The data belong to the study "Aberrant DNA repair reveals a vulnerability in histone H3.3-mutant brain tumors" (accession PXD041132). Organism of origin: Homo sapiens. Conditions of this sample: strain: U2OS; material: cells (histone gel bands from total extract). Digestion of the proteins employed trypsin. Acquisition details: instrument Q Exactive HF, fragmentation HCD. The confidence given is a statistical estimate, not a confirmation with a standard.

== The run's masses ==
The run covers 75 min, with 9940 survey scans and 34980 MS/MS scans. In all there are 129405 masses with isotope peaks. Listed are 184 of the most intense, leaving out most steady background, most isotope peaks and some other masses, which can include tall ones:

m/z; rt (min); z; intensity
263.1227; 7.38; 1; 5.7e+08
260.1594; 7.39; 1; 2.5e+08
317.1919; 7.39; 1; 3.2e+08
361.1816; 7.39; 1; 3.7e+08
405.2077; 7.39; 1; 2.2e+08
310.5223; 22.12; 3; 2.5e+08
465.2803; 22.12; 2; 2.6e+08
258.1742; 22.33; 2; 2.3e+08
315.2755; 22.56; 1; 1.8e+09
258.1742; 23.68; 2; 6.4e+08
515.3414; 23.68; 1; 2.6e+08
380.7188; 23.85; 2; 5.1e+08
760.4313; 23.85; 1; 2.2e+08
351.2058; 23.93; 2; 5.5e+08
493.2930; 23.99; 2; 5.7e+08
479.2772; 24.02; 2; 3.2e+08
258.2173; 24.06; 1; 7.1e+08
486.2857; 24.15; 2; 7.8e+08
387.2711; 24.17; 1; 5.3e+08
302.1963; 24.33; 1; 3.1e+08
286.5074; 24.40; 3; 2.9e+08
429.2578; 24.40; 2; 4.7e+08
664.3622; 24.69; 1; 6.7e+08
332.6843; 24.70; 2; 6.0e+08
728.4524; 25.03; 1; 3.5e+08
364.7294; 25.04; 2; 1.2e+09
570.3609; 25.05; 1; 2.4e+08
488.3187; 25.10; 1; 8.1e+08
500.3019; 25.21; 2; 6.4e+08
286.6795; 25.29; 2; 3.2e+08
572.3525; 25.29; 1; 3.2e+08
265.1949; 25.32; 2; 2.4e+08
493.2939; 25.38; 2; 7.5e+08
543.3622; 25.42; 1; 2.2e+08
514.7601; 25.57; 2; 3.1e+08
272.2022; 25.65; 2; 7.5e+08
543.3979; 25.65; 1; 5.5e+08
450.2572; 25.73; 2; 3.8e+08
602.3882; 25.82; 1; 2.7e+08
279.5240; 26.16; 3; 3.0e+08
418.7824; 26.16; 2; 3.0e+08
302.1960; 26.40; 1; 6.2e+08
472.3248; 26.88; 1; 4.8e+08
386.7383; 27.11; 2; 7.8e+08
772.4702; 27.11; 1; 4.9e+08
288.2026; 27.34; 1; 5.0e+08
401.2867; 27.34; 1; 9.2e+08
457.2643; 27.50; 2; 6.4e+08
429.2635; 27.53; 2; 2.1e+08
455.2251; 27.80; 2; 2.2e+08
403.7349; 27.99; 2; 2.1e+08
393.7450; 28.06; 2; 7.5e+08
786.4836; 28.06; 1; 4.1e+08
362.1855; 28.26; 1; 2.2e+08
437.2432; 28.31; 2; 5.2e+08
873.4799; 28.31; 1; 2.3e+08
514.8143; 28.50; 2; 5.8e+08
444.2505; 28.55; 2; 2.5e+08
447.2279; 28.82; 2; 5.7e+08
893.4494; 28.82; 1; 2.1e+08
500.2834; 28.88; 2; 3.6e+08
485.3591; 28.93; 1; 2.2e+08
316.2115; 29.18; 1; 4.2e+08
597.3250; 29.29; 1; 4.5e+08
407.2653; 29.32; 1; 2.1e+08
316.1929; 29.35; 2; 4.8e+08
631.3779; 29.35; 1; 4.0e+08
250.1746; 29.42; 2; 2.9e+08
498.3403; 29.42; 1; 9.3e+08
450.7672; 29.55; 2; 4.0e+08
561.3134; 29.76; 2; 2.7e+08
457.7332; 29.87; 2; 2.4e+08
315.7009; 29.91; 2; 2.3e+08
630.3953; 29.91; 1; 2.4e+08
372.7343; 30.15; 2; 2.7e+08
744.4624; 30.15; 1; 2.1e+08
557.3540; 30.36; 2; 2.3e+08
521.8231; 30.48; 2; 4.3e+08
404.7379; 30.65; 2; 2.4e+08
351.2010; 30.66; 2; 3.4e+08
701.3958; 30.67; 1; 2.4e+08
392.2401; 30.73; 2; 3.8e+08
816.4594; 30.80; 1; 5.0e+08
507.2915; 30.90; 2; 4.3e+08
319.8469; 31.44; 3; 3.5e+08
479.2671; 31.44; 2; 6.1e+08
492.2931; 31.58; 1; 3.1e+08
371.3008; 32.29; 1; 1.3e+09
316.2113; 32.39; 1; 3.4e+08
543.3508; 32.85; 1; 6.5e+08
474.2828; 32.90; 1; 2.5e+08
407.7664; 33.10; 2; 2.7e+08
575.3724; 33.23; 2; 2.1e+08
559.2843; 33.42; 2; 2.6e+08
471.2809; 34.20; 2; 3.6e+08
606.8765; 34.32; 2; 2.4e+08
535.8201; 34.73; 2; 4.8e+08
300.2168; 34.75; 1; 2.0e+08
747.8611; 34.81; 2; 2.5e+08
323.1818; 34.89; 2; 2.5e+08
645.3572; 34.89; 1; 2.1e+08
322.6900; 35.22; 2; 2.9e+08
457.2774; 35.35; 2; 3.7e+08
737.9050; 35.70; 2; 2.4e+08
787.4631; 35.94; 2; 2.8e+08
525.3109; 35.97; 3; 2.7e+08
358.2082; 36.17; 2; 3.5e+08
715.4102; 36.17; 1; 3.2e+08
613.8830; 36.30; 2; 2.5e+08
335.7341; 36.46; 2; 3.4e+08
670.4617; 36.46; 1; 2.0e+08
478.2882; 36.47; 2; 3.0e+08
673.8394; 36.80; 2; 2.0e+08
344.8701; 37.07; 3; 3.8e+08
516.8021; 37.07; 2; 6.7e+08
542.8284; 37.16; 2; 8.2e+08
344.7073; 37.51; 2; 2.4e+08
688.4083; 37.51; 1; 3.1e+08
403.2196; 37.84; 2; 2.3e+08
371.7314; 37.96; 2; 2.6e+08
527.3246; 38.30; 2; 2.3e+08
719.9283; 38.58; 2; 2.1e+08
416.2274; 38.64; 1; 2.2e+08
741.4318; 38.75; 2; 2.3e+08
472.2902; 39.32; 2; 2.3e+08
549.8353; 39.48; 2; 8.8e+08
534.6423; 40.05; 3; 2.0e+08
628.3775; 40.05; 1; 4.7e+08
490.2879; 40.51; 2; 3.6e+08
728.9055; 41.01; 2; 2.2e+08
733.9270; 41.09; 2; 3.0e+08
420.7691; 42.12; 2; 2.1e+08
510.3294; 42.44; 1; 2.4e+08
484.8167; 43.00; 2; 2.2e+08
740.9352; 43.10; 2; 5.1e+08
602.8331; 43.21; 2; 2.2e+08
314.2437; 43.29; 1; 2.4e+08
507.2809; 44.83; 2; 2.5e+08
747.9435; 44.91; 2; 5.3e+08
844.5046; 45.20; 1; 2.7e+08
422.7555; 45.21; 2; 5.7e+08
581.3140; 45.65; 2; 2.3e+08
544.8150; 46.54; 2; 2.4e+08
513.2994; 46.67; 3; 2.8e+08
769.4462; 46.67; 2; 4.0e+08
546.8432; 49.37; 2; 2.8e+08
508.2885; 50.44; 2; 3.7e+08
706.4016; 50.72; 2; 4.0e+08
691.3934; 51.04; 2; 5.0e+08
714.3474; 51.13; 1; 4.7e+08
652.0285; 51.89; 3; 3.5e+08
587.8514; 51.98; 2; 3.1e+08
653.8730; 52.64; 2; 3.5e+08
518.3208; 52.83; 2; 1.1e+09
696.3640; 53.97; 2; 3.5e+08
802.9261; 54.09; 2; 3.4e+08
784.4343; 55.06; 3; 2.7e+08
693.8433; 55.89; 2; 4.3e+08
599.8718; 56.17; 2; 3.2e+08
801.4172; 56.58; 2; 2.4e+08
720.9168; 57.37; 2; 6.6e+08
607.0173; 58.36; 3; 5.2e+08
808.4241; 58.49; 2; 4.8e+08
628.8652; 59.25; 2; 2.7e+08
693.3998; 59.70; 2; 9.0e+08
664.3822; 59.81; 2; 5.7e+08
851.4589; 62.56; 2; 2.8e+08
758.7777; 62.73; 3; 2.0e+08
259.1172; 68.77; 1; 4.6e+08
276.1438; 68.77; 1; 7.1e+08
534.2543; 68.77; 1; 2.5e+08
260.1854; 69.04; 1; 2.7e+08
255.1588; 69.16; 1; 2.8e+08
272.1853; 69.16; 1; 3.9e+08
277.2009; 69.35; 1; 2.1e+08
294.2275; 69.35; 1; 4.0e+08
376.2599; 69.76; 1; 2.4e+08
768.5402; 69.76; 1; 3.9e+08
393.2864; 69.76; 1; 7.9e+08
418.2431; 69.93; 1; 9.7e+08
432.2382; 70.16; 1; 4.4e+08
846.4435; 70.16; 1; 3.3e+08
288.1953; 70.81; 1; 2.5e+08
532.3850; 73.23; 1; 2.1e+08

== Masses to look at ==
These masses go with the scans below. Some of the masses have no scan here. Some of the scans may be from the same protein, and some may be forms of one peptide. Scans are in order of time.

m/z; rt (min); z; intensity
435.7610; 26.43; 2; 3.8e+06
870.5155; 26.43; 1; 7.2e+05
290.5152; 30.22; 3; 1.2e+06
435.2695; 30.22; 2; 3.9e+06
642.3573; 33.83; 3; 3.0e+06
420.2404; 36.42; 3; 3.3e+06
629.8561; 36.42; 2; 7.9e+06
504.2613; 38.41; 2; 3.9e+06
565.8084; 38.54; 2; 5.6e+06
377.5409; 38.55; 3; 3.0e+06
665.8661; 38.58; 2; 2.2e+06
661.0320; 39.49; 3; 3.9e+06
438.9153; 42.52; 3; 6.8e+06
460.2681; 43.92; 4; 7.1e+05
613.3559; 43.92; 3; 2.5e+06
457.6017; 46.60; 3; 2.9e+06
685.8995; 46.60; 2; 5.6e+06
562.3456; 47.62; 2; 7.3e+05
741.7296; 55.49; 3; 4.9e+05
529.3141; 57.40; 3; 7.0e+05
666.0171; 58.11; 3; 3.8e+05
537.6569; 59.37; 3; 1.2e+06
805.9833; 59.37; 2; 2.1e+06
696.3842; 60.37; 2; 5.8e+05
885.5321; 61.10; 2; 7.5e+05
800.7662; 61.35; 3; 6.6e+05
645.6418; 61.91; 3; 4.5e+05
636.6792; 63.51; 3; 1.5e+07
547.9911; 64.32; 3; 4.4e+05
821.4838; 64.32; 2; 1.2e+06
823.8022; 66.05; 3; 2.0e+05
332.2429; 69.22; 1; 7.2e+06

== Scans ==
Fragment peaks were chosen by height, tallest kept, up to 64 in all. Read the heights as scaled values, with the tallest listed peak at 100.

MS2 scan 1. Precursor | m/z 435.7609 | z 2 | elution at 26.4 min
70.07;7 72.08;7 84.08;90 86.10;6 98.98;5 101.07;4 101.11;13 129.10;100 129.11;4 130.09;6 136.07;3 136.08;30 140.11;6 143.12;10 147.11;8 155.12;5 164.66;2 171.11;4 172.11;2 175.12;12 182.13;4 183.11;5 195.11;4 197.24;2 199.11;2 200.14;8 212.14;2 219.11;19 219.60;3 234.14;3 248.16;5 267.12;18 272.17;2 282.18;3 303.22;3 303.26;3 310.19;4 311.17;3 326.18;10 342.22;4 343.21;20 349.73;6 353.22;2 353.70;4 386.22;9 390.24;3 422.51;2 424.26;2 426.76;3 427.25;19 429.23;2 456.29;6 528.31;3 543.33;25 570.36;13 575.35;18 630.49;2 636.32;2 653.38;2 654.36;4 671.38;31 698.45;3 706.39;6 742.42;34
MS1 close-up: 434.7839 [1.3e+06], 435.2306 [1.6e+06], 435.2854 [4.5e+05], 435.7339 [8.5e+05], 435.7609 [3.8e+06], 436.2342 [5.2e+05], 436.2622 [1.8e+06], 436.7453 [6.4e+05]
What each peak is: 175.12 = y1 | 343.21 = y3 | 456.29 = y4 | 543.33 = y5 | 671.38 = y6 | 742.42 = y7 | 200.14 = b2 | 528.31 = b5 | 326.18 = y3-NH3 | 653.38 = y6-H2O | 654.36 = y6-NH3 | 182.13 = b2-H2O | 183.11 = b2-NH3 | 310.19 = b3-H2O | 311.17 = b3-NH3 | 101.11 = a1 | 426.76 = prec-H2O²⁺ | 427.25 = prec-NH3²⁺ | 70.07 = immonium P | 84.08 = immonium K-NH3 | 86.10 = immonium L/I | 101.07 = immonium Q | 129.11 = immonium R
What it could be:
1. KAQSIPAR (prob. 0.99)
From: Craniofacial development protein 1 (CFDP1, Q9UEE9)

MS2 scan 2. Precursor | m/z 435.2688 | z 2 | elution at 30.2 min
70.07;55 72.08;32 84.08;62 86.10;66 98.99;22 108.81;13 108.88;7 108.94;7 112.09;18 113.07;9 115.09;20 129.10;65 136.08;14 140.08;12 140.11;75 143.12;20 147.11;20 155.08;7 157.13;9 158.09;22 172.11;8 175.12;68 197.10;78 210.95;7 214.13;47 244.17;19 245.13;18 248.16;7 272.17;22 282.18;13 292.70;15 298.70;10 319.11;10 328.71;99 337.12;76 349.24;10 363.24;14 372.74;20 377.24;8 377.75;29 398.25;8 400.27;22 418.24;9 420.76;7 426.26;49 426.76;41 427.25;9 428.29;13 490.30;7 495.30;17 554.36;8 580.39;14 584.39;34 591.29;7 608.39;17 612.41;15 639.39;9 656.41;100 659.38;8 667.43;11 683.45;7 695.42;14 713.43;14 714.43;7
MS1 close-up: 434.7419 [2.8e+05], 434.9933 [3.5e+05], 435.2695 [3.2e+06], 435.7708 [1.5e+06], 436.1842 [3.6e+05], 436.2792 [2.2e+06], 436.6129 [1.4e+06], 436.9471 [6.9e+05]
What each peak is: 175.12 = y1 | 656.41 = y5 | 328.71 = y5²⁺ | 214.13 = b2 | 495.30 = b4 | 248.16 = b4²⁺ | 608.39 = b5 | 695.42 = b6 | 158.09 = y1-NH3 | 245.13 = y2-NH3 | 639.39 = y5-NH3 | 398.25 = y6-NH3²⁺ | 197.10 = b2-NH3 | 580.39 = a5 | 667.43 = a6 | 426.26 = prec-H2O²⁺ | 426.76 = prec-NH3²⁺ | 282.18 = internal PK[+56.0262] | 70.07 = immonium P | 86.10 = immonium L/I | 112.09 = immonium R-NH3
What it could be:
1. GRPK[+56.0262]LSR (prob. 0.90)
From: Bifunctional arginine demethylase and lysyl-hydroxylase JMJD6 (JMJD6, Q6NYC1)

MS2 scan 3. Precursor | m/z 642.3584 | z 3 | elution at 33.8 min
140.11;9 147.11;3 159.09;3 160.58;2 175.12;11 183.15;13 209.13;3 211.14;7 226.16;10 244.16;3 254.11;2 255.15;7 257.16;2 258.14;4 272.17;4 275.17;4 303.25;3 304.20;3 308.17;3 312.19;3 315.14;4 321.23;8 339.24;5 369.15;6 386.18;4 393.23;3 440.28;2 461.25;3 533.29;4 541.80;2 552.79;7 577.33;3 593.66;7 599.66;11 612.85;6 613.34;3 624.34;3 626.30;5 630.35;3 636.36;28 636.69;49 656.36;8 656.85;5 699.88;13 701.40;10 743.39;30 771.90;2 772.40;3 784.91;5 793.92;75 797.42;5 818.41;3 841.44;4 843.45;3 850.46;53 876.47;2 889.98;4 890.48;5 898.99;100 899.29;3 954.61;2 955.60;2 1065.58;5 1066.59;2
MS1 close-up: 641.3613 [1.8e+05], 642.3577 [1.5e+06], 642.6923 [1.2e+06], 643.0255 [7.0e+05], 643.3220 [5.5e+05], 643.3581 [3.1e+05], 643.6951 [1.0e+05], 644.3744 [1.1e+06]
What each peak is: 175.12 = y1 | 541.80 = y9²⁺ | 577.33 = y10²⁺ | 612.85 = y11²⁺ | 656.36 = y12²⁺ | 699.88 = y13²⁺ | 743.39 = y14²⁺ | 793.92 = y15²⁺ | 850.46 = y16²⁺ | 898.99 = y17²⁺ | 599.66 = y17³⁺ | 226.16 = b2 | 339.24 = b3 | 440.28 = b4 | 1065.58 = y9-NH3 | 533.29 = y9-NH3²⁺ | 784.91 = y15-H2O²⁺ | 841.44 = y16-H2O²⁺ | 889.98 = y17-H2O²⁺ | 890.48 = y17-NH3²⁺ | 209.13 = b2-NH3 | 321.23 = b3-H2O | 636.36 = prec-H2O³⁺ | 636.69 = prec-NH3³⁺ | 183.15 = internal PL-CO | 211.14 = internal PL | 312.19 = internal PLT
What it could be:
1. KPLTSSSAAPQRPISTQR (prob. 0.99)
From: Microtubule-associated protein RP/EB family member 1 (MAPRE1, Q15691)

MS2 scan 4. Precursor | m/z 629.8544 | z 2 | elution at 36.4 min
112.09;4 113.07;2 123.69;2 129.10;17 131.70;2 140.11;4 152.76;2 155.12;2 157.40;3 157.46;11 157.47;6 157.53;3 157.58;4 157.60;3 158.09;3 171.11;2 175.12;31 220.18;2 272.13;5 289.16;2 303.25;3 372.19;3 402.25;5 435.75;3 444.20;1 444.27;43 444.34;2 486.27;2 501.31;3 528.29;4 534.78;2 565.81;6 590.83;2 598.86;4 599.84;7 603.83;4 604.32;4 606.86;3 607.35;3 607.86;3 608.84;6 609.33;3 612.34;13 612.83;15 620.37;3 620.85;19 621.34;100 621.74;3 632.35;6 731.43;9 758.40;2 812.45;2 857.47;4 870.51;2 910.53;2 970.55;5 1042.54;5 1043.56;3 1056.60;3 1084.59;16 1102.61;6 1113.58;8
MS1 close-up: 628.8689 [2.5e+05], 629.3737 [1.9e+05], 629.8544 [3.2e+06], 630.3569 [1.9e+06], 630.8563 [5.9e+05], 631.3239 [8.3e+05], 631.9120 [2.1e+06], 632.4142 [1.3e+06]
What each peak is: 175.12 = y1 | 289.16 = y2 | 402.25 = y3 | 501.31 = y4 | 632.35 = y5 | 731.43 = y6 | 444.27 = y7²⁺ | 565.81 = y10²⁺ | 372.19 = b4 | 528.29 = b5 | 758.40 = b7 | 857.47 = b8 | 970.55 = b9 | 1084.59 = b10 | 158.09 = y1-NH3 | 272.13 = y2-NH3 | 870.51 = y7-NH3 | 435.75 = y7-NH3²⁺ | 1042.54 = y9-NH3 | 1113.58 = y10-NH3 | 1056.60 = a10 | 620.85 = prec-H2O²⁺ | 621.34 = prec-NH3²⁺ | 112.09 = immonium R-NH3
What it could be:
1. KAGDRVMVLNR (prob. 0.99)
From: Synaptic vesicle membrane protein VAT-1 homolog (VAT1, Q99536)

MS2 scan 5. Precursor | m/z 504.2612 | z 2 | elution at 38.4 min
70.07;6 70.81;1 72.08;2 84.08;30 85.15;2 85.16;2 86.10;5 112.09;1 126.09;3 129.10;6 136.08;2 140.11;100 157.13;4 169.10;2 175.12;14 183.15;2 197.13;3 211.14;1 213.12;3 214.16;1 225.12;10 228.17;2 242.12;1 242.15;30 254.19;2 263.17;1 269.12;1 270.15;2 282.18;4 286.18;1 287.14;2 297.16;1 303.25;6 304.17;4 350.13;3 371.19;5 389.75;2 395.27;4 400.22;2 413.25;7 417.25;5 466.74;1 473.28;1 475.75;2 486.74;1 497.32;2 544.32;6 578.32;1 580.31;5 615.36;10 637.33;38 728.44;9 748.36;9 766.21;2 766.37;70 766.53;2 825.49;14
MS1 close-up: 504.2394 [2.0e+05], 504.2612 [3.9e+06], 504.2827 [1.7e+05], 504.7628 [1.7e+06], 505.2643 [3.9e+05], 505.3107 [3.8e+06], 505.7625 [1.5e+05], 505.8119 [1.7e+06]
What each peak is: 175.12 = y1 | 417.25 = y3 | 580.31 = y4 | 637.33 = y5 | 766.37 = y6 | 475.75 = y7²⁺ | 242.15 = b2 | 371.19 = b3 | 287.14 = y2-NH3 | 400.22 = y3-NH3 | 748.36 = y6-H2O | 466.74 = y7-H2O²⁺ | 225.12 = b2-NH3 | 214.16 = a2 | 350.13 = internal EGY | 86.10 = immonium L/I | 112.09 = immonium R-NH3 | 136.08 = immonium Y
What it could be:
1. GK[+56.0262]EGYIER (prob. 0.90)
From: Craniofacial development protein 1 (CFDP1, Q9UEE9)

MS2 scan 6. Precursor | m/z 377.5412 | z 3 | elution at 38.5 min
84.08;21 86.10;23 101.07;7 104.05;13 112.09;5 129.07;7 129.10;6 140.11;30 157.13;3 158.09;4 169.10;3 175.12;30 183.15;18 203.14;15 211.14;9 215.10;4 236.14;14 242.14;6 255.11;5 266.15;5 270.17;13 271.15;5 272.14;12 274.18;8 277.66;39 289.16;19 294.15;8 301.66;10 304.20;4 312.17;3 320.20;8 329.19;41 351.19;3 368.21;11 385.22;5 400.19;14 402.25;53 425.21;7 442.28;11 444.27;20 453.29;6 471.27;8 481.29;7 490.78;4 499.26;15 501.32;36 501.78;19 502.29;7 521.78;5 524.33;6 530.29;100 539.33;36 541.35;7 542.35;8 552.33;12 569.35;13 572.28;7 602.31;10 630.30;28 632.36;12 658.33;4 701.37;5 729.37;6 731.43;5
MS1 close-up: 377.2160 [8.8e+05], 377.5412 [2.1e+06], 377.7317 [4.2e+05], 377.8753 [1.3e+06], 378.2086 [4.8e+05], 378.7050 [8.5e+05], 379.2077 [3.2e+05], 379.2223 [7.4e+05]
Against scan 4, the neutral mass is about 128.09 Da lighter. Shared peaks include scan 4's y1, y2, y3, y4, y5 and y7²⁺. Moved by the same mass: scan 4's b7 to 630.30 (b6 here), b8 to 729.37 (b7 here).
What each peak is: 175.12 = y1 | 289.16 = y2 | 402.25 = y3 | 501.32 = y4 | 632.36 = y5 | 444.27 = y7²⁺ | 501.78 = y8²⁺ | 530.29 = y9²⁺ | 129.07 = b2 | 499.26 = b5 | 630.30 = b6 | 729.37 = b7 | 158.09 = y1-NH3 | 271.15 = y2-H2O | 272.14 = y2-NH3 | 385.22 = y3-NH3 | 521.78 = y9-NH3²⁺ | 101.07 = a2 | 471.27 = a5 | 602.31 = a6 | 701.37 = a7 | 86.10 = immonium L/I | 104.05 = immonium M | 112.09 = immonium R-NH3
What it could be:
1. AGDRVMVLNR (prob. 0.99)
From: Synaptic vesicle membrane protein VAT-1 homolog (VAT1, Q99536)

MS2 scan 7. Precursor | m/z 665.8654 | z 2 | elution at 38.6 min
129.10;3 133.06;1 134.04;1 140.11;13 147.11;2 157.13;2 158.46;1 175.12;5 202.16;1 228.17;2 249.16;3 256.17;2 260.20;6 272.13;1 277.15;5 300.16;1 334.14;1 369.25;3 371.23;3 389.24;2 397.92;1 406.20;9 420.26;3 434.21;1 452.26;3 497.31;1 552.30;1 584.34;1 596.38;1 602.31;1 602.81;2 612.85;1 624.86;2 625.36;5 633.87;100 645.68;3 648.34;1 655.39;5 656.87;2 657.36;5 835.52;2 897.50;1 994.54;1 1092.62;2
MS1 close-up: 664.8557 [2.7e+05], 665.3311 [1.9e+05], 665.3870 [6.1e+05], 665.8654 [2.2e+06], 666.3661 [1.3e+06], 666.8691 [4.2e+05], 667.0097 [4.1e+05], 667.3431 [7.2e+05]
What each peak is: 175.12 = y1 | 648.34 = y5 | 452.26 = y7²⁺ | 256.17 = b2 | 272.13 = y2-NH3 | 420.26 = y7-CH4SO²⁺ | 157.13 = a1 | 228.17 = a2 | 633.87 = prec-CH4SO²⁺ | 656.87 = prec-H2O²⁺ | 657.36 = prec-NH3²⁺
What it could be:
1. K[+56.0262]AGDRVM[+15.9949]VLNR (prob. 0.35)
From: Synaptic vesicle membrane protein VAT-1 homolog (VAT1, Q99536), if the peptide is right

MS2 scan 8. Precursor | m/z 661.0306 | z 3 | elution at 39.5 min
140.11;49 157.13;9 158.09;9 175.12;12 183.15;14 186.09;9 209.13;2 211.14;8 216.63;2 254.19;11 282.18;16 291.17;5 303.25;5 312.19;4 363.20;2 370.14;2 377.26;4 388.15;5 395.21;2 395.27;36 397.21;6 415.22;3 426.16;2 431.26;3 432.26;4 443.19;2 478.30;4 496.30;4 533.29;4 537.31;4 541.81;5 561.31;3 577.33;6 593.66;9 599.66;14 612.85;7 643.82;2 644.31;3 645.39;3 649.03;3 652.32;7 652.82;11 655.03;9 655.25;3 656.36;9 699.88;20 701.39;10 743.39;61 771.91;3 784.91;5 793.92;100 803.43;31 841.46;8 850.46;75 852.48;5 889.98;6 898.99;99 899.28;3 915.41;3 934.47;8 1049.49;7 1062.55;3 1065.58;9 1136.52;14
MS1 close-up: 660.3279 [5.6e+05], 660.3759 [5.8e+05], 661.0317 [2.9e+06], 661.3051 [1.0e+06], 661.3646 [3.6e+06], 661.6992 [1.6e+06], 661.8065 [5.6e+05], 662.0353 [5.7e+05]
Compared with scan 3, the neutral mass is about 56.02 Da heavier. Recurring here: that scan's y11²⁺, y12²⁺, y13²⁺, y14²⁺, y15²⁺, y16²⁺, y17²⁺ and y17³⁺. Shifted by that mass: that scan's b3 to 395.27.
What each peak is: 175.12 = y1 | 701.39 = y6 | 541.81 = y9²⁺ | 577.33 = y10²⁺ | 612.85 = y11²⁺ | 656.36 = y12²⁺ | 699.88 = y13²⁺ | 743.39 = y14²⁺ | 793.92 = y15²⁺ | 850.46 = y16²⁺ | 898.99 = y17²⁺ | 599.66 = y17³⁺ | 282.18 = b2 | 395.27 = b3 | 158.09 = y1-NH3 | 1065.58 = y9-NH3 | 533.29 = y9-NH3²⁺ | 784.91 = y15-H2O²⁺ | 841.46 = y16-H2O²⁺ | 889.98 = y17-H2O²⁺ | 377.26 = b3-H2O | 478.30 = b4-H2O | 157.13 = a1 | 254.19 = a2 | 655.03 = prec-H2O³⁺ | 183.15 = internal PL-CO | 211.14 = internal PL | 312.19 = internal PLT
What it could be:
1. K[+56.0262]PLTSSSAAPQRPISTQR (prob. 0.90)
From: Microtubule-associated protein RP/EB family member 1 (MAPRE1, Q15691)

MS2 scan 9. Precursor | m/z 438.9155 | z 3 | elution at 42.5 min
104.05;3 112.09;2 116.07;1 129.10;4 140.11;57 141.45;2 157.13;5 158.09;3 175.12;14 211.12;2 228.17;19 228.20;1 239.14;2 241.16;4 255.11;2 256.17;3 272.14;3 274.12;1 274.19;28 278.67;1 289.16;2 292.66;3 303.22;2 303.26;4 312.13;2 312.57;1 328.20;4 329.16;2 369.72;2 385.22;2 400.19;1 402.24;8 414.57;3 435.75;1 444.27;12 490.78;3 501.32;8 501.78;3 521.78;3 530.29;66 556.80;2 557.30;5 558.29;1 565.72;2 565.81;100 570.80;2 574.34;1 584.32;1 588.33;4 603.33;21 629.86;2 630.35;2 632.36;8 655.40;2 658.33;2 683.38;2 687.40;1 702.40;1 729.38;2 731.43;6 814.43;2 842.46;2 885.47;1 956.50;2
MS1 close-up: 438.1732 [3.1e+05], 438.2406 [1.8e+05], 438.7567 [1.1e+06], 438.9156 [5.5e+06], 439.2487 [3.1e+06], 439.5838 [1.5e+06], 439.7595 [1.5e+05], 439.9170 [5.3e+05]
Compared with scan 4, this peptide measures about 56.03 Da heavier. Shared peaks include scan 4's y1, y2, y3, y4, y5, y6, y7²⁺ and y10²⁺. Shifted by that mass: that scan's b5 to 584.32, b7 to 814.43.
What each peak is: 175.12 = y1 | 289.16 = y2 | 402.24 = y3 | 501.32 = y4 | 632.36 = y5 | 731.43 = y6 | 444.27 = y7²⁺ | 501.78 = y8²⁺ | 530.29 = y9²⁺ | 565.81 = y10²⁺ | 256.17 = b2 | 584.32 = b5 | 292.66 = b5²⁺ | 683.38 = b6 | 814.43 = b7 | 158.09 = y1-NH3 | 272.14 = y2-NH3 | 385.22 = y3-NH3 | 435.75 = y7-NH3²⁺ | 521.78 = y9-NH3²⁺ | 556.80 = y10-H2O²⁺ | 557.30 = y10-NH3²⁺ | 239.14 = b2-NH3 | 157.13 = a1 | 228.17 = a2 | 329.16 = internal GDR | 400.19 = internal AGDR | 104.05 = immonium M | 112.09 = immonium R-NH3
What it could be:
1. K[+56.0262]AGDRVMVLNR (prob. 0.80)
2. [+56.0262]-KAGDRVMVLNR (prob. 0.10)
Same sequence; the site is what is uncertain.
From: Synaptic vesicle membrane protein VAT-1 homolog (VAT1, Q99536)

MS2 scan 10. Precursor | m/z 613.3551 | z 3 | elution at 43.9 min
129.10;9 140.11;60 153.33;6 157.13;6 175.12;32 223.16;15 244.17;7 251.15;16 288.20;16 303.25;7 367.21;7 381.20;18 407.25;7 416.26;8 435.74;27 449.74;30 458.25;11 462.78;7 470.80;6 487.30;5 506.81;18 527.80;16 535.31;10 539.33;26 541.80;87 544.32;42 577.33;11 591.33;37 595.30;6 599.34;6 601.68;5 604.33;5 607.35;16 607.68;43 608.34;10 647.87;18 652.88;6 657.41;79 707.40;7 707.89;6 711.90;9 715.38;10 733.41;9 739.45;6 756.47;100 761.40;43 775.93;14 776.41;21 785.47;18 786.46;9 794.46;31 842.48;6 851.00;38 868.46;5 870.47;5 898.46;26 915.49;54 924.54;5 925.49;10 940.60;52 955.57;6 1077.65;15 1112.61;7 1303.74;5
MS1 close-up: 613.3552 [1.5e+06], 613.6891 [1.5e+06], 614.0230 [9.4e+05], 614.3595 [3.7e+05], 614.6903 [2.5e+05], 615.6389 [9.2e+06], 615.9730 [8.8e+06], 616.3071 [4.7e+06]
What each peak is: 175.12 = y1 | 288.20 = y2 | 416.26 = y3 | 544.32 = y4 | 657.41 = y5 | 756.47 = y6 | 940.60 = y7 | 470.80 = y7²⁺ | 1077.65 = y8 | 539.33 = y8²⁺ | 1303.74 = y10 | 794.46 = y12²⁺ | 851.00 = y13²⁺ | 251.15 = b2 | 407.25 = b3 | 535.31 = b4 | 761.40 = b6 | 381.20 = b6²⁺ | 898.46 = b7 | 449.74 = b7²⁺ | 541.80 = b8²⁺ | 591.33 = b9²⁺ | 647.87 = b10²⁺ | 711.90 = b11²⁺ | 775.93 = b12²⁺ | 739.45 = y6-NH3 | 707.40 = y11-H2O²⁺ | 707.89 = y11-NH3²⁺ | 842.48 = y13-NH3²⁺ | 223.16 = a2 | 733.41 = a6 | 870.47 = a7 | 607.35 = prec-H2O³⁺ | 607.68 = prec-NH3³⁺
What it could be:
1. HLRQPEHK[+56.0262]VLQQLR (prob. 0.90)
From: Gasdermin-D (GSDMD, P57764)

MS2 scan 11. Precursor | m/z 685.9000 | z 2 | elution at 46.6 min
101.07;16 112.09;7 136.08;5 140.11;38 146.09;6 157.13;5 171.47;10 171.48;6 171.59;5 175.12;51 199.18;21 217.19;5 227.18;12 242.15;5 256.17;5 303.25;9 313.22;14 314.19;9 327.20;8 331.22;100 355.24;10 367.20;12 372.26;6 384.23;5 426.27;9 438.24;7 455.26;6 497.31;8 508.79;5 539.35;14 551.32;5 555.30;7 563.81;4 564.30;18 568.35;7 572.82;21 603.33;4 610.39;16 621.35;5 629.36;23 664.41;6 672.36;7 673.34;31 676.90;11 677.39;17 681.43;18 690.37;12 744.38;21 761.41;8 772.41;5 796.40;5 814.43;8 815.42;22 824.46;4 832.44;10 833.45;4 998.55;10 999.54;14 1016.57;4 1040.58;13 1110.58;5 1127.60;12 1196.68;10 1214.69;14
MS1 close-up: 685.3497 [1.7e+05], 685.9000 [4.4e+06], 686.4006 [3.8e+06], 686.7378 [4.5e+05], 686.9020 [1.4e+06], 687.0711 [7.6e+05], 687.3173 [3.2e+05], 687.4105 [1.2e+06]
What each peak is: 175.12 = y1 | 331.22 = y2 | 690.37 = y5 | 761.41 = y6 | 832.44 = y7 | 1016.57 = y8 | 508.79 = y8²⁺ | 572.82 = y9²⁺ | 629.36 = y10²⁺ | 227.18 = b2 | 355.24 = b3 | 539.35 = b4 | 610.39 = b5 | 681.43 = b6 | 1040.58 = b9 | 1196.68 = b10 | 314.19 = y2-NH3 | 672.36 = y5-H2O | 673.34 = y5-NH3 | 744.38 = y6-NH3 | 814.43 = y7-H2O | 815.42 = y7-NH3 | 998.55 = y8-H2O | 999.54 = y8-NH3 | 1127.60 = y9-NH3 | 563.81 = y9-H2O²⁺ | 564.30 = y9-NH3²⁺ | 664.41 = b6-NH3 | 199.18 = a2 | 676.90 = prec-H2O²⁺ | 677.39 = prec-NH3²⁺ | 242.15 = internal LQ | 256.17 = internal K[+56.0262]A | 327.20 = internal K[+56.0262]AA | 384.23 = internal QK[+56.0262]A | 426.27 = internal LQK[+56.0262] | 455.26 = internal QK[+56.0262]AA | 497.31 = internal LQK[+56.0262]A | 101.07 = immonium Q | 112.09 = immonium R-NH3
What it could be:
1. ILQK[+56.0262]AAPFDRR (prob. 0.90)
From: DNA damage-binding protein 2 (DDB2, Q92466)

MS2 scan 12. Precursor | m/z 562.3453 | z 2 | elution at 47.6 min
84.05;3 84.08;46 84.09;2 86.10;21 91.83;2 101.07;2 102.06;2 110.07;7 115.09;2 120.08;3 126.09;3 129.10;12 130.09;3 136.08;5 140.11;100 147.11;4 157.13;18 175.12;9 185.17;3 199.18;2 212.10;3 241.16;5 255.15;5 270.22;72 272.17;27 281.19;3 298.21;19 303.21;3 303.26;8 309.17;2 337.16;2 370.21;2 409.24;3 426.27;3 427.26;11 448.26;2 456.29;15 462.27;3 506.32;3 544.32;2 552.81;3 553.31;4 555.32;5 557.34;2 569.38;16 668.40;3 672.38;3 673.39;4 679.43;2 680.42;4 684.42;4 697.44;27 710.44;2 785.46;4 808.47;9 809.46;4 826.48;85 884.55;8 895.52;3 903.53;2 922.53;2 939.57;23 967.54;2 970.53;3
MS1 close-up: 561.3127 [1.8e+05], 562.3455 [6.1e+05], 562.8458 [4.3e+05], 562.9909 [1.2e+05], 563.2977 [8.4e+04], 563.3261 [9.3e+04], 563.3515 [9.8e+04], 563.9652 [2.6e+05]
What each peak is: 175.12 = y1 | 272.17 = y2 | 456.29 = y3 | 569.38 = y4 | 697.44 = y5 | 826.48 = y6 | 939.57 = y7 | 298.21 = b2 | 427.26 = b3 | 555.32 = b4 | 668.40 = b5 | 255.15 = y2-NH3 | 680.42 = y5-NH3 | 808.47 = y6-H2O | 281.19 = b2-NH3 | 409.24 = b3-H2O | 157.13 = a1 | 270.22 = a2 | 426.27 = internal QLK[+56.0262] | 84.05 = immonium E-H2O | 86.10 = immonium L/I | 101.07 = immonium Q | 102.06 = immonium E
What it could be:
1. K[+56.0262]LEQLK[+56.0262]PR (prob. 0.90)
From: Talin-1 (TLN1, Q9Y490) (or a close relative)

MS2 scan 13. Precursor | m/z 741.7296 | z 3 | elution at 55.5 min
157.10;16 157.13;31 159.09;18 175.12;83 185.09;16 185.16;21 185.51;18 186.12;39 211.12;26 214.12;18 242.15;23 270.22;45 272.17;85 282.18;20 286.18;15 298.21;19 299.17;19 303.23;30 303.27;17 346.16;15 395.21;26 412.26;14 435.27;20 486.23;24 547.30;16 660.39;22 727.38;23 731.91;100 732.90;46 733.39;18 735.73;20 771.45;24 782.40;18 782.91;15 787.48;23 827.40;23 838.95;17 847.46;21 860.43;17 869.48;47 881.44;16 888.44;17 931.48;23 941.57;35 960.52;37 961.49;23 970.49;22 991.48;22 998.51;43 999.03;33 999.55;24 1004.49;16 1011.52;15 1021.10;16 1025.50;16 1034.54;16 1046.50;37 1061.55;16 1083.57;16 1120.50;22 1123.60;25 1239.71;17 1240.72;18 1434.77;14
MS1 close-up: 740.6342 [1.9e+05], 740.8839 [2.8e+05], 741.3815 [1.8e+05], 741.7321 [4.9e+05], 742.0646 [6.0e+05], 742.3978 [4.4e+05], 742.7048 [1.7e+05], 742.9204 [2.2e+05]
What each peak is: 175.12 = y1 | 547.30 = y4 | 660.39 = y5 | 960.52 = y8 | 1123.60 = y9 | 1434.77 = y12 | 869.48 = y14²⁺ | 998.51 = y16²⁺ | 486.23 = b4 | 395.21 = b6²⁺ | 782.40 = b13²⁺ | 838.95 = b14²⁺ | 346.16 = y3-NH3 | 211.12 = b2-NH3 | 970.49 = b8-NH3 | 1083.57 = b9-NH3 | 735.73 = prec-H2O³⁺
What it could be:
1. AREEFRPTIYSNVIK[+56.0262]GMR (prob. 0.40)
From: Guanine nucleotide-binding protein subunit alpha-13 (GNA13, Q14344), if the peptide is right

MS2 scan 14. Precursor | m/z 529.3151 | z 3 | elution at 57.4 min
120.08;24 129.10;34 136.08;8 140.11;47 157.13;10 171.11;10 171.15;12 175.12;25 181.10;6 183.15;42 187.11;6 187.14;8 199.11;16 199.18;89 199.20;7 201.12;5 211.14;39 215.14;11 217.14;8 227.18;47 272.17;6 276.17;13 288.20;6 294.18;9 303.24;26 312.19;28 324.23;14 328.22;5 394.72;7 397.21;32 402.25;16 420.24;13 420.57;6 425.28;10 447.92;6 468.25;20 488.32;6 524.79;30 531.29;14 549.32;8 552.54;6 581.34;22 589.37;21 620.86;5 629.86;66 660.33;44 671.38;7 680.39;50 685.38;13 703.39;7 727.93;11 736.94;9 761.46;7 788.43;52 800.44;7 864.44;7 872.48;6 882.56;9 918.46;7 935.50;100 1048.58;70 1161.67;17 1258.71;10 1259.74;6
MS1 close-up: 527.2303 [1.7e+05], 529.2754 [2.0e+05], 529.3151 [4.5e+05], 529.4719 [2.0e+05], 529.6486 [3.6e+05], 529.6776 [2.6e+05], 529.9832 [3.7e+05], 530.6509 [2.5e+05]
What each peak is: 175.12 = y1 | 288.20 = y2 | 402.25 = y3 | 531.29 = y4 | 660.33 = y5 | 788.43 = y6 | 394.72 = y6²⁺ | 935.50 = y7 | 468.25 = y7²⁺ | 1048.58 = y8 | 524.79 = y8²⁺ | 1161.67 = y9 | 581.34 = y9²⁺ | 1258.71 = y10 | 629.86 = y10²⁺ | 420.24 = y10³⁺ | 680.39 = y11²⁺ | 736.94 = y12²⁺ | 227.18 = b2 | 328.22 = b3 | 425.28 = b4 | 918.46 = y7-NH3 | 620.86 = y10-H2O²⁺ | 671.38 = y11-H2O²⁺ | 727.93 = y12-H2O²⁺ | 199.18 = a2 | 171.11 = internal TP-CO | 181.10 = internal TP-H2O | 183.15 = internal PI-CO | 187.14 = internal LT-CO | 199.11 = internal TP | 211.14 = internal PI | 215.14 = internal LT | 276.17 = internal FK | 294.18 = internal LTP-H2O | 312.19 = internal LTP | 324.23 = internal PII | 120.08 = immonium F
What it could be:
1. ILTPIIFKEENLR (prob. 0.99)
From: Small ribosomal subunit protein mS22 (MRPS22, P82650)

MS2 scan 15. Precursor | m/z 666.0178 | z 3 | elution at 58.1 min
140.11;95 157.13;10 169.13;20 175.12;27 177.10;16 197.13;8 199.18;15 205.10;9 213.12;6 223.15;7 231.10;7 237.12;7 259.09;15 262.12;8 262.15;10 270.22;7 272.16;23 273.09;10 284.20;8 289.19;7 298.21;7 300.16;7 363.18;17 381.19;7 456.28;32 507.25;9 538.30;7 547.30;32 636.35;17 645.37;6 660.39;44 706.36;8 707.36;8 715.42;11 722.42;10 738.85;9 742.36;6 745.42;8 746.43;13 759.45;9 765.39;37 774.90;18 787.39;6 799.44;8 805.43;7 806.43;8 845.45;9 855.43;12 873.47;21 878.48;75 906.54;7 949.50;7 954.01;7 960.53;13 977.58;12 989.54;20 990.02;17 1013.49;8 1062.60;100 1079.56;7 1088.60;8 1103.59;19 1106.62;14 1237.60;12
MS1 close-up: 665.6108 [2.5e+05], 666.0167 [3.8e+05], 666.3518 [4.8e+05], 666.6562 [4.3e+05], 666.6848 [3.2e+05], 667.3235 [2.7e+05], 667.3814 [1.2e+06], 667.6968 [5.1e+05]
What each peak is: 175.12 = y1 | 363.18 = y3 | 547.30 = y4 | 660.39 = y5 | 759.45 = y6 | 960.53 = y8 | 259.09 = b2 | 1237.60 = b10 | 742.36 = b6-H2O | 855.43 = b7-H2O | 231.10 = a2
What it could be:
1. EEFRPTIYSNVIK[+56.0262]GMR (prob. 0.40)
From: Guanine nucleotide-binding protein subunit alpha-13 (GNA13, Q14344), if the peptide is right

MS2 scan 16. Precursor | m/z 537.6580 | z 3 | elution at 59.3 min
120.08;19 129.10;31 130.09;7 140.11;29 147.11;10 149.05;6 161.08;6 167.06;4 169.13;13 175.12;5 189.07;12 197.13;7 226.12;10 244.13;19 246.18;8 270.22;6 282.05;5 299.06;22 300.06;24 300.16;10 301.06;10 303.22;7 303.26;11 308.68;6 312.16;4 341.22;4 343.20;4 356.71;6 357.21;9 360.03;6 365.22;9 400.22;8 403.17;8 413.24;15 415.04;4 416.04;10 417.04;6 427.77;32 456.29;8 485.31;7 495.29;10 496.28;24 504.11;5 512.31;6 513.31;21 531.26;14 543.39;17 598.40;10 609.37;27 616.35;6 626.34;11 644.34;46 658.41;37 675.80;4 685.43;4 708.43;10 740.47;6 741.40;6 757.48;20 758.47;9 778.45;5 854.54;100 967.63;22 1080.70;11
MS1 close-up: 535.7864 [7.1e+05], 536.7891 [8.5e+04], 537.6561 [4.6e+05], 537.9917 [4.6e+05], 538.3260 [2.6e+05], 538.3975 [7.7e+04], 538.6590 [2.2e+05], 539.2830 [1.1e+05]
What each peak is: 147.11 = y1 | 246.18 = y2 | 543.39 = y4 | 658.41 = y5 | 757.48 = y6 | 854.54 = y7 | 427.77 = y7²⁺ | 967.63 = y8 | 1080.70 = y9 | 740.47 = y13²⁺ | 189.07 = b2 | 403.17 = b4 | 531.26 = b5 | 644.34 = b6 | 129.10 = y1-H2O | 130.09 = y1-NH3 | 161.08 = a2 | 616.35 = a6 | 169.13 = internal PV-CO | 197.13 = internal PV | 244.13 = internal DK | 300.16 = internal DK[+56.0262] | 312.16 = internal PVD | 343.20 = internal VDK | 400.22 = internal GVDK | 413.24 = internal DK[+56.0262]L | 496.28 = internal PVDK[+56.0262] | 512.31 = internal VDK[+56.0262]L | 609.37 = internal PVDK[+56.0262]L | 708.43 = internal PVDK[+56.0262]LV
What it could be:
1. MGVDKIIPVDK[+56.0262]LVK (prob. 0.90)
From: Microtubule-associated protein RP/EB family member 1 (MAPRE1, Q15691)

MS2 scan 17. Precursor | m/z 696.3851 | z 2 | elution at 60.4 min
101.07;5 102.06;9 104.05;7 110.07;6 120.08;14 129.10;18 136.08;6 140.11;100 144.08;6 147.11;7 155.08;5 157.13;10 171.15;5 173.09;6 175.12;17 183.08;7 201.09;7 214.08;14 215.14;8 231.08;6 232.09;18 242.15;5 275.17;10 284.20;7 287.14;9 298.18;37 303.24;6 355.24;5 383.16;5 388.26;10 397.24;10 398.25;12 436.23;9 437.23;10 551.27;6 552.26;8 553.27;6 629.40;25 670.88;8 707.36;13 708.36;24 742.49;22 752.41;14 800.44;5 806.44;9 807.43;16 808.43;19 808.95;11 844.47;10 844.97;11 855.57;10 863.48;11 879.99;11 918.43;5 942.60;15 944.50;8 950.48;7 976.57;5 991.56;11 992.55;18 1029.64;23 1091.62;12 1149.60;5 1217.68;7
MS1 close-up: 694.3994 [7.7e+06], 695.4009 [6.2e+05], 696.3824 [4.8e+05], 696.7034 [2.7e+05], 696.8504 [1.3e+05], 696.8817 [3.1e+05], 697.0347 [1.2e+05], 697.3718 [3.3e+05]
What each peak is: 147.11 = y1 | 275.17 = y3 | 388.26 = y4 | 629.40 = y6 | 742.49 = y7 | 855.57 = y8 | 942.60 = y9 | 1029.64 = y10 | 232.09 = b3 | 129.10 = y1-H2O | 214.08 = b3-H2O | 242.15 = internal IGA | 284.20 = internal LLG | 355.24 = internal LGK[+56.0262] | 104.05 = immonium M
What it could be:
1. SSGMSSLLGK[+56.0262]IGAK (prob. 0.90)
From: Craniofacial development protein 1 (CFDP1, Q9UEE9)

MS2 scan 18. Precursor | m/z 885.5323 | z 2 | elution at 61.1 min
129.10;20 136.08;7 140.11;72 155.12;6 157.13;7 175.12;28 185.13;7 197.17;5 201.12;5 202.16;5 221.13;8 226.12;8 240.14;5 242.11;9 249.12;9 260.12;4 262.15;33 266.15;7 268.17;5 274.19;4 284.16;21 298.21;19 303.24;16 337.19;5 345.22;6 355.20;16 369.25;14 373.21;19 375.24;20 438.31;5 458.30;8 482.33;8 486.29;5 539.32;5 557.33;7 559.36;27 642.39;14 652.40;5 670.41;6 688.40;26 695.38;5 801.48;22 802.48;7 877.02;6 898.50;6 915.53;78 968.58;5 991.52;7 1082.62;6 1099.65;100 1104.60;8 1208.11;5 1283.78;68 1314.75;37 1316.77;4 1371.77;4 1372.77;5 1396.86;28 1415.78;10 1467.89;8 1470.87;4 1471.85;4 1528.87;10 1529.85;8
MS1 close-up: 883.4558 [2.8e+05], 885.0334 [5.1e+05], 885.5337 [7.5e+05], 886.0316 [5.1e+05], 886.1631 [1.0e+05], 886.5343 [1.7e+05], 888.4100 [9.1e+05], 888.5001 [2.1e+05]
What each peak is: 175.12 = y1 | 991.52 = y7 | 1104.60 = y8 | 1314.75 = y10 | 1415.78 = y11 | 1528.87 = y12 | 438.31 = b4-H2O | 877.02 = prec-NH3²⁺
What it could be:
1. KILTPIIFK[+56.0262]EENLR (prob. 0.40)
From: Small ribosomal subunit protein mS22 (MRPS22, P82650), if the peptide is right

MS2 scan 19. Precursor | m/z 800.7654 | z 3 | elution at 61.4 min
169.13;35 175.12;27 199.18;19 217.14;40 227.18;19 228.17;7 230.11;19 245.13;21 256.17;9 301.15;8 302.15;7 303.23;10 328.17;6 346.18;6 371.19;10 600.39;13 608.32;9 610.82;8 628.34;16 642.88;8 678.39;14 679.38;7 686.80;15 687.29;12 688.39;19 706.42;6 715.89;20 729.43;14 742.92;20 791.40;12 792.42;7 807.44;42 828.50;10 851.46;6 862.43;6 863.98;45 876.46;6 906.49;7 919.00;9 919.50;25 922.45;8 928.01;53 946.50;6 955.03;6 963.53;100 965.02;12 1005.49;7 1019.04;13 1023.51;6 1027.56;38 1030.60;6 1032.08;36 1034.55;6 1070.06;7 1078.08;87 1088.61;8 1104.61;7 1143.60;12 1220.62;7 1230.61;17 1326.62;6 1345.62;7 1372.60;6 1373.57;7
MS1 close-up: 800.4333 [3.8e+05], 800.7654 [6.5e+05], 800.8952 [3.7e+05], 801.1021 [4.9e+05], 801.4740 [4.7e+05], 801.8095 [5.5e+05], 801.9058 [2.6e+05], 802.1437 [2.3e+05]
What each peak is: 175.12 = y1 | 600.39 = y5 | 729.43 = y6 | 828.50 = y7 | 642.88 = y11²⁺ | 678.39 = y12²⁺ | 742.92 = y13²⁺ | 807.44 = y14²⁺ | 863.98 = y15²⁺ | 928.01 = y16²⁺ | 963.53 = y17²⁺ | 1027.56 = y18²⁺ | 1078.08 = y19²⁺ | 1143.60 = y20²⁺ | 245.13 = b2 | 346.18 = b3 | 919.00 = y16-H2O²⁺ | 919.50 = y16-NH3²⁺ | 1019.04 = y18-NH3²⁺ | 328.17 = b3-H2O | 217.14 = a2 | 228.17 = internal AK[+56.0262]-CO | 230.11 = internal TQ | 256.17 = internal AK[+56.0262] | 301.15 = internal TQA | 371.19 = internal QLE
What it could be:
1. LMTQAQLEEATRQAVEAAK[+56.0262]VR isolated at M+1 (prob. 0.90)
From: Small ribosomal subunit protein mS22 (MRPS22, P82650)

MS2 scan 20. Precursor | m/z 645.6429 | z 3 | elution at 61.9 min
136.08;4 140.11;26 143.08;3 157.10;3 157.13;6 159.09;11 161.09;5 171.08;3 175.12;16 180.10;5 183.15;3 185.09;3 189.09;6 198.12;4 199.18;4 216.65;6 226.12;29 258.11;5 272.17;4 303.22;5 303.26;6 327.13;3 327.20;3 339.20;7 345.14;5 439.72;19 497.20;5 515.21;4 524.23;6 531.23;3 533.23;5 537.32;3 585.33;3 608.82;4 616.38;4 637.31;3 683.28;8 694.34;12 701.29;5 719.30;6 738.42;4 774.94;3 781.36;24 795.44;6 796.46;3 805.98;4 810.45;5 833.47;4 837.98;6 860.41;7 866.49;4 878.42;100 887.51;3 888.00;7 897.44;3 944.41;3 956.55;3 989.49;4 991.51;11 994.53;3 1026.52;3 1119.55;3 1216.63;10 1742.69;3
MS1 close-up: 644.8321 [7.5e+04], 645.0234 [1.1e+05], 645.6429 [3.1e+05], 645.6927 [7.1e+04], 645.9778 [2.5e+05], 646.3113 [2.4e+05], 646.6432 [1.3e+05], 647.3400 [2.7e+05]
What each peak is: 175.12 = y1 | 524.23 = y4 | 637.31 = y5 | 694.34 = y6 | 781.36 = y7 | 878.42 = y8 | 439.72 = y8²⁺ | 991.51 = y9 | 1216.63 = y11 | 608.82 = y11²⁺ | 189.09 = b2 | 533.23 = b6 | 719.30 = b7 | 944.41 = b9 | 860.41 = y8-H2O | 171.08 = b2-H2O | 258.11 = b3-H2O | 515.21 = b6-H2O | 701.29 = b7-H2O | 161.09 = a2 | 157.10 = internal PS-CO | 185.09 = internal PS | 198.12 = internal PQ-CO | 226.12 = internal PQ | 339.20 = internal PQL | 345.14 = internal SEGA | 159.09 = immonium W
What it could be:
1. STSEGAWPQLPSGLSMMR (prob. 0.99)
From: Gasdermin-D (GSDMD, P57764)

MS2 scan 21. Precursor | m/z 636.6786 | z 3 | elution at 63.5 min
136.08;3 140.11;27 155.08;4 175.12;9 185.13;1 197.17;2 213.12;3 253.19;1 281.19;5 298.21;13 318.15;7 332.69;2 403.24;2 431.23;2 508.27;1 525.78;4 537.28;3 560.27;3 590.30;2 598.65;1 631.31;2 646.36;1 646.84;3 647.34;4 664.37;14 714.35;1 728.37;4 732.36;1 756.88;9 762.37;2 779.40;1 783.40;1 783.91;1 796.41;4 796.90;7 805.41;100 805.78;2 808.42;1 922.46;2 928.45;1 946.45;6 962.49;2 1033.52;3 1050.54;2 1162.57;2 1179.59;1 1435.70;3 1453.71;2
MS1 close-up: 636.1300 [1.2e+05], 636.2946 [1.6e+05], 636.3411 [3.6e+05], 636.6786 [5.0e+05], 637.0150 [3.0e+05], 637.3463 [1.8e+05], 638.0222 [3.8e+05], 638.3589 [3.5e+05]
What each peak is: 175.12 = y1 | 664.37 = y4 | 332.69 = y4²⁺ | 779.40 = y5 | 1050.54 = y8 | 525.78 = y8²⁺ | 1179.59 = y9 | 590.30 = y9²⁺ | 646.84 = y10²⁺ | 728.37 = y11²⁺ | 756.88 = y12²⁺ | 805.41 = y13²⁺ | 537.28 = y13³⁺ | 598.65 = y14³⁺ | 298.21 = b2 | 646.36 = y4-H2O | 647.34 = y4-NH3 | 762.37 = y5-NH3 | 962.49 = y7-NH3 | 1033.52 = y8-NH3 | 1162.57 = y9-NH3 | 796.41 = y13-H2O²⁺ | 796.90 = y13-NH3²⁺ | 281.19 = b2-NH3 | 155.08 = internal PG | 318.15 = internal PGY | 431.23 = internal PGYL | 560.27 = internal PGYLE | 631.31 = internal PGYLEA | 136.08 = immonium Y
What it could be:
1. LK[+56.0262]PGYLEATVDWFRR isolated at M+1 (prob. 0.90)
From: Inorganic pyrophosphatase (PPA1, Q15181)

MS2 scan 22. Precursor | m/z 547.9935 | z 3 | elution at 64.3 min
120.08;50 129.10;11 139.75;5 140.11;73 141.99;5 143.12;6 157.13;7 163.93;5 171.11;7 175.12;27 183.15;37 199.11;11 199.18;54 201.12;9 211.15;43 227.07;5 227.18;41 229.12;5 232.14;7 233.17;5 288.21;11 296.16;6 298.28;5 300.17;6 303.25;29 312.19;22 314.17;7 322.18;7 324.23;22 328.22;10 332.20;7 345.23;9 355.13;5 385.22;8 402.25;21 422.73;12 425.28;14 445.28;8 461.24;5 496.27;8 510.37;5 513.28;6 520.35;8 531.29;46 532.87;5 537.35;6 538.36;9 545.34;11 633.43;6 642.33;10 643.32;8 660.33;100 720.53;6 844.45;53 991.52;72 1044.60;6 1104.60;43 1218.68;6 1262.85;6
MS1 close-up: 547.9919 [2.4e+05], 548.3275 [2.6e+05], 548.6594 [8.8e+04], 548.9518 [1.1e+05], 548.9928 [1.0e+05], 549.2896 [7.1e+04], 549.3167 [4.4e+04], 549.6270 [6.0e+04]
Compared with scan 14, the neutral mass is about 56.04 Da heavier. The peaks in common include that scan's b2, b3, b4, y1, y2, y3, y4 and y5. Shifted by that mass, divided by the ion's charge: that scan's y6 to 844.45, y6²⁺ to 422.73, y7 to 991.52, y7²⁺ to 496.27, y8 to 1104.60.
What each peak is: 175.12 = y1 | 288.21 = y2 | 402.25 = y3 | 531.29 = y4 | 660.33 = y5 | 844.45 = y6 | 422.73 = y6²⁺ | 991.52 = y7 | 496.27 = y7²⁺ | 1104.60 = y8 | 227.18 = b2 | 328.22 = b3 | 425.28 = b4 | 538.36 = b5 | 385.22 = y3-NH3 | 513.28 = y4-H2O | 642.33 = y5-H2O | 643.32 = y5-NH3 | 520.35 = b5-H2O | 199.18 = a2 | 171.11 = internal TP-CO | 183.15 = internal PI-CO | 199.11 = internal TP | 211.15 = internal PI | 296.16 = internal K[+56.0262]E-H2O | 312.19 = internal LTP | 314.17 = internal K[+56.0262]E | 324.23 = internal PII | 332.20 = internal FK[+56.0262] | 445.28 = internal IFK[+56.0262] | 461.24 = internal FK[+56.0262]E | 120.08 = immonium F
What it could be:
1. ILTPIIFK[+56.0262]EENLR (prob. 0.90)
From: Small ribosomal subunit protein mS22 (MRPS22, P82650)

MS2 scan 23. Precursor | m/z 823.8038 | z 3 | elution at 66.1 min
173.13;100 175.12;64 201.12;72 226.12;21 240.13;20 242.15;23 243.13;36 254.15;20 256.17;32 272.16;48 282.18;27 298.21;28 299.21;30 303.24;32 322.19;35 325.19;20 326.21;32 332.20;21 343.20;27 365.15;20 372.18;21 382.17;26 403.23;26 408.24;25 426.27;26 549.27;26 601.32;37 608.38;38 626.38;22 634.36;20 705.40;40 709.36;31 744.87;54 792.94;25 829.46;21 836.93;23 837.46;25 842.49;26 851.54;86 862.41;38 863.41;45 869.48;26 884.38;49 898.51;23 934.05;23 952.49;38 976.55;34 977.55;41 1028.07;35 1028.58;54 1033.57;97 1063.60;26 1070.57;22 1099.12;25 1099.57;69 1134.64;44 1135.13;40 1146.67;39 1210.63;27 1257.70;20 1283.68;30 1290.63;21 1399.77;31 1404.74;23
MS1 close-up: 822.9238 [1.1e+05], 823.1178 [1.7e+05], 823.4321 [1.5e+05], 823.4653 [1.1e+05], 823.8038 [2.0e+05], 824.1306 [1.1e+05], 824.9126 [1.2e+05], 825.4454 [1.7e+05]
What each peak is: 332.20 = y3 | 403.23 = y4 | 1028.58 = y9 | 1257.70 = y12 | 1399.77 = y14 | 898.51 = y17²⁺ | 934.05 = y18²⁺ | 977.55 = y19²⁺ | 1028.07 = y20²⁺ | 1063.60 = y21²⁺ | 1099.12 = y22²⁺ | 1134.64 = y23²⁺ | 201.12 = b2 | 272.16 = b3 | 343.20 = b4 | 1033.57 = b21²⁺ | 254.15 = b3-H2O | 325.19 = b4-H2O | 173.13 = a2 | 256.17 = internal IAA | 426.27 = internal VK[+56.0262]AA
What it could be:
1. SIAAATSALVK[+56.0262]AASAAQRELVAQGK isolated at M+1 (prob. 0.90)
From: Talin-1 (TLN1, Q9Y490)

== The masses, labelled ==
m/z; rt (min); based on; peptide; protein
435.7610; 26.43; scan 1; KAQSIPAR; CFDP1
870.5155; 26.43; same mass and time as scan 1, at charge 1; KAQSIPAR; CFDP1
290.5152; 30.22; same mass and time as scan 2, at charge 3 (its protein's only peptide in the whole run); GRPK[+56.0262]LSR; JMJD6 (rests on one peptide)
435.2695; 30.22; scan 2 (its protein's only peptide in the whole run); GRPK[+56.0262]LSR; JMJD6 (rests on one peptide)
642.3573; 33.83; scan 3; KPLTSSSAAPQRPISTQR; MAPRE1
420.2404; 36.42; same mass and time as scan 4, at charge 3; KAGDRVMVLNR; VAT1
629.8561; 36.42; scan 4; KAGDRVMVLNR; VAT1
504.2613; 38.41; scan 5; GK[+56.0262]EGYIER; CFDP1
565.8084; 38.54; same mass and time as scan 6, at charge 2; AGDRVMVLNR; VAT1
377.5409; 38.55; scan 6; AGDRVMVLNR; VAT1
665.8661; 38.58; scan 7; K[+56.0262]AGDRVM[+15.9949]VLNR (only a guess); VAT1, if the peptide is right
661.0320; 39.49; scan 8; K[+56.0262]PLTSSSAAPQRPISTQR; MAPRE1
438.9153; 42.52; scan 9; K[+56.0262]AGDRVMVLNR (site uncertain); VAT1
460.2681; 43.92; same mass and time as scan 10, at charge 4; HLRQPEHK[+56.0262]VLQQLR; GSDMD
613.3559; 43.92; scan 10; HLRQPEHK[+56.0262]VLQQLR; GSDMD
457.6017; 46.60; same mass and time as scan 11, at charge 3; ILQK[+56.0262]AAPFDRR; DDB2
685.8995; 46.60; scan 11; ILQK[+56.0262]AAPFDRR; DDB2
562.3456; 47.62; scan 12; K[+56.0262]LEQLK[+56.0262]PR; TLN1 (or a close relative)
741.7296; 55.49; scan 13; AREEFRPTIYSNVIK[+56.0262]GMR (only a guess); GNA13, if the peptide is right
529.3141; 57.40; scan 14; ILTPIIFKEENLR; MRPS22
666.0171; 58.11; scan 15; EEFRPTIYSNVIK[+56.0262]GMR (only a guess); GNA13, if the peptide is right
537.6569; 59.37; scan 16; MGVDKIIPVDK[+56.0262]LVK; MAPRE1
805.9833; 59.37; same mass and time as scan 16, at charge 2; MGVDKIIPVDK[+56.0262]LVK; MAPRE1
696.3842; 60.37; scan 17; SSGMSSLLGK[+56.0262]IGAK; CFDP1
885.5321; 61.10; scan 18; KILTPIIFK[+56.0262]EENLR (only a guess); MRPS22, if the peptide is right
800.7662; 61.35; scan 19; LMTQAQLEEATRQAVEAAK[+56.0262]VR isolated at M+1; MRPS22
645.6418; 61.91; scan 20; STSEGAWPQLPSGLSMMR; GSDMD
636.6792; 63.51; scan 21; LK[+56.0262]PGYLEATVDWFRR isolated at M+1; PPA1
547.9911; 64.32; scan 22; ILTPIIFK[+56.0262]EENLR; MRPS22
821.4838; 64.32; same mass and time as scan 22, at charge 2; ILTPIIFK[+56.0262]EENLR; MRPS22
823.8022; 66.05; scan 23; SIAAATSALVK[+56.0262]AASAAQRELVAQGK isolated at M+1; TLN1
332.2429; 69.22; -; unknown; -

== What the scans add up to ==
- Scans 1, 5 and 17: 3 peptides of Craniofacial development protein 1 (CFDP1, Q9UEE9). These scans cover residues 54-61, 221-234 and 267-274 of its 299 residues.
- Scans 3, 8 and 16: 2 peptides of Microtubule-associated protein RP/EB family member 1 (MAPRE1, Q15691). These scans cover residues 85-98 and 151-168 of its 268 residues.
- Scans 4, 6 and 9: 2 peptides of Synaptic vesicle membrane protein VAT-1 homolog (VAT1, Q99536). These scans cover residues 129-139 of its 393 residues. Scan 7 may belong here too.
- Scans 10 and 20: 2 peptides of Gasdermin-D (GSDMD, P57764). These scans cover residues 138-151 and 250-267 of its 484 residues.
- Scans 12 and 23: 2 peptides of Talin-1 (TLN1, Q9Y490). These scans cover residues 2322-2329 and 2351-2375 of its 2541 residues. 1 of the peptides could also come from a close relative.
- Scans 14, 19 and 22: 2 peptides of Small ribosomal subunit protein mS22 (MRPS22, P82650). These scans cover residues 105-125 and 204-216 of its 360 residues. Scan 18 may belong here too.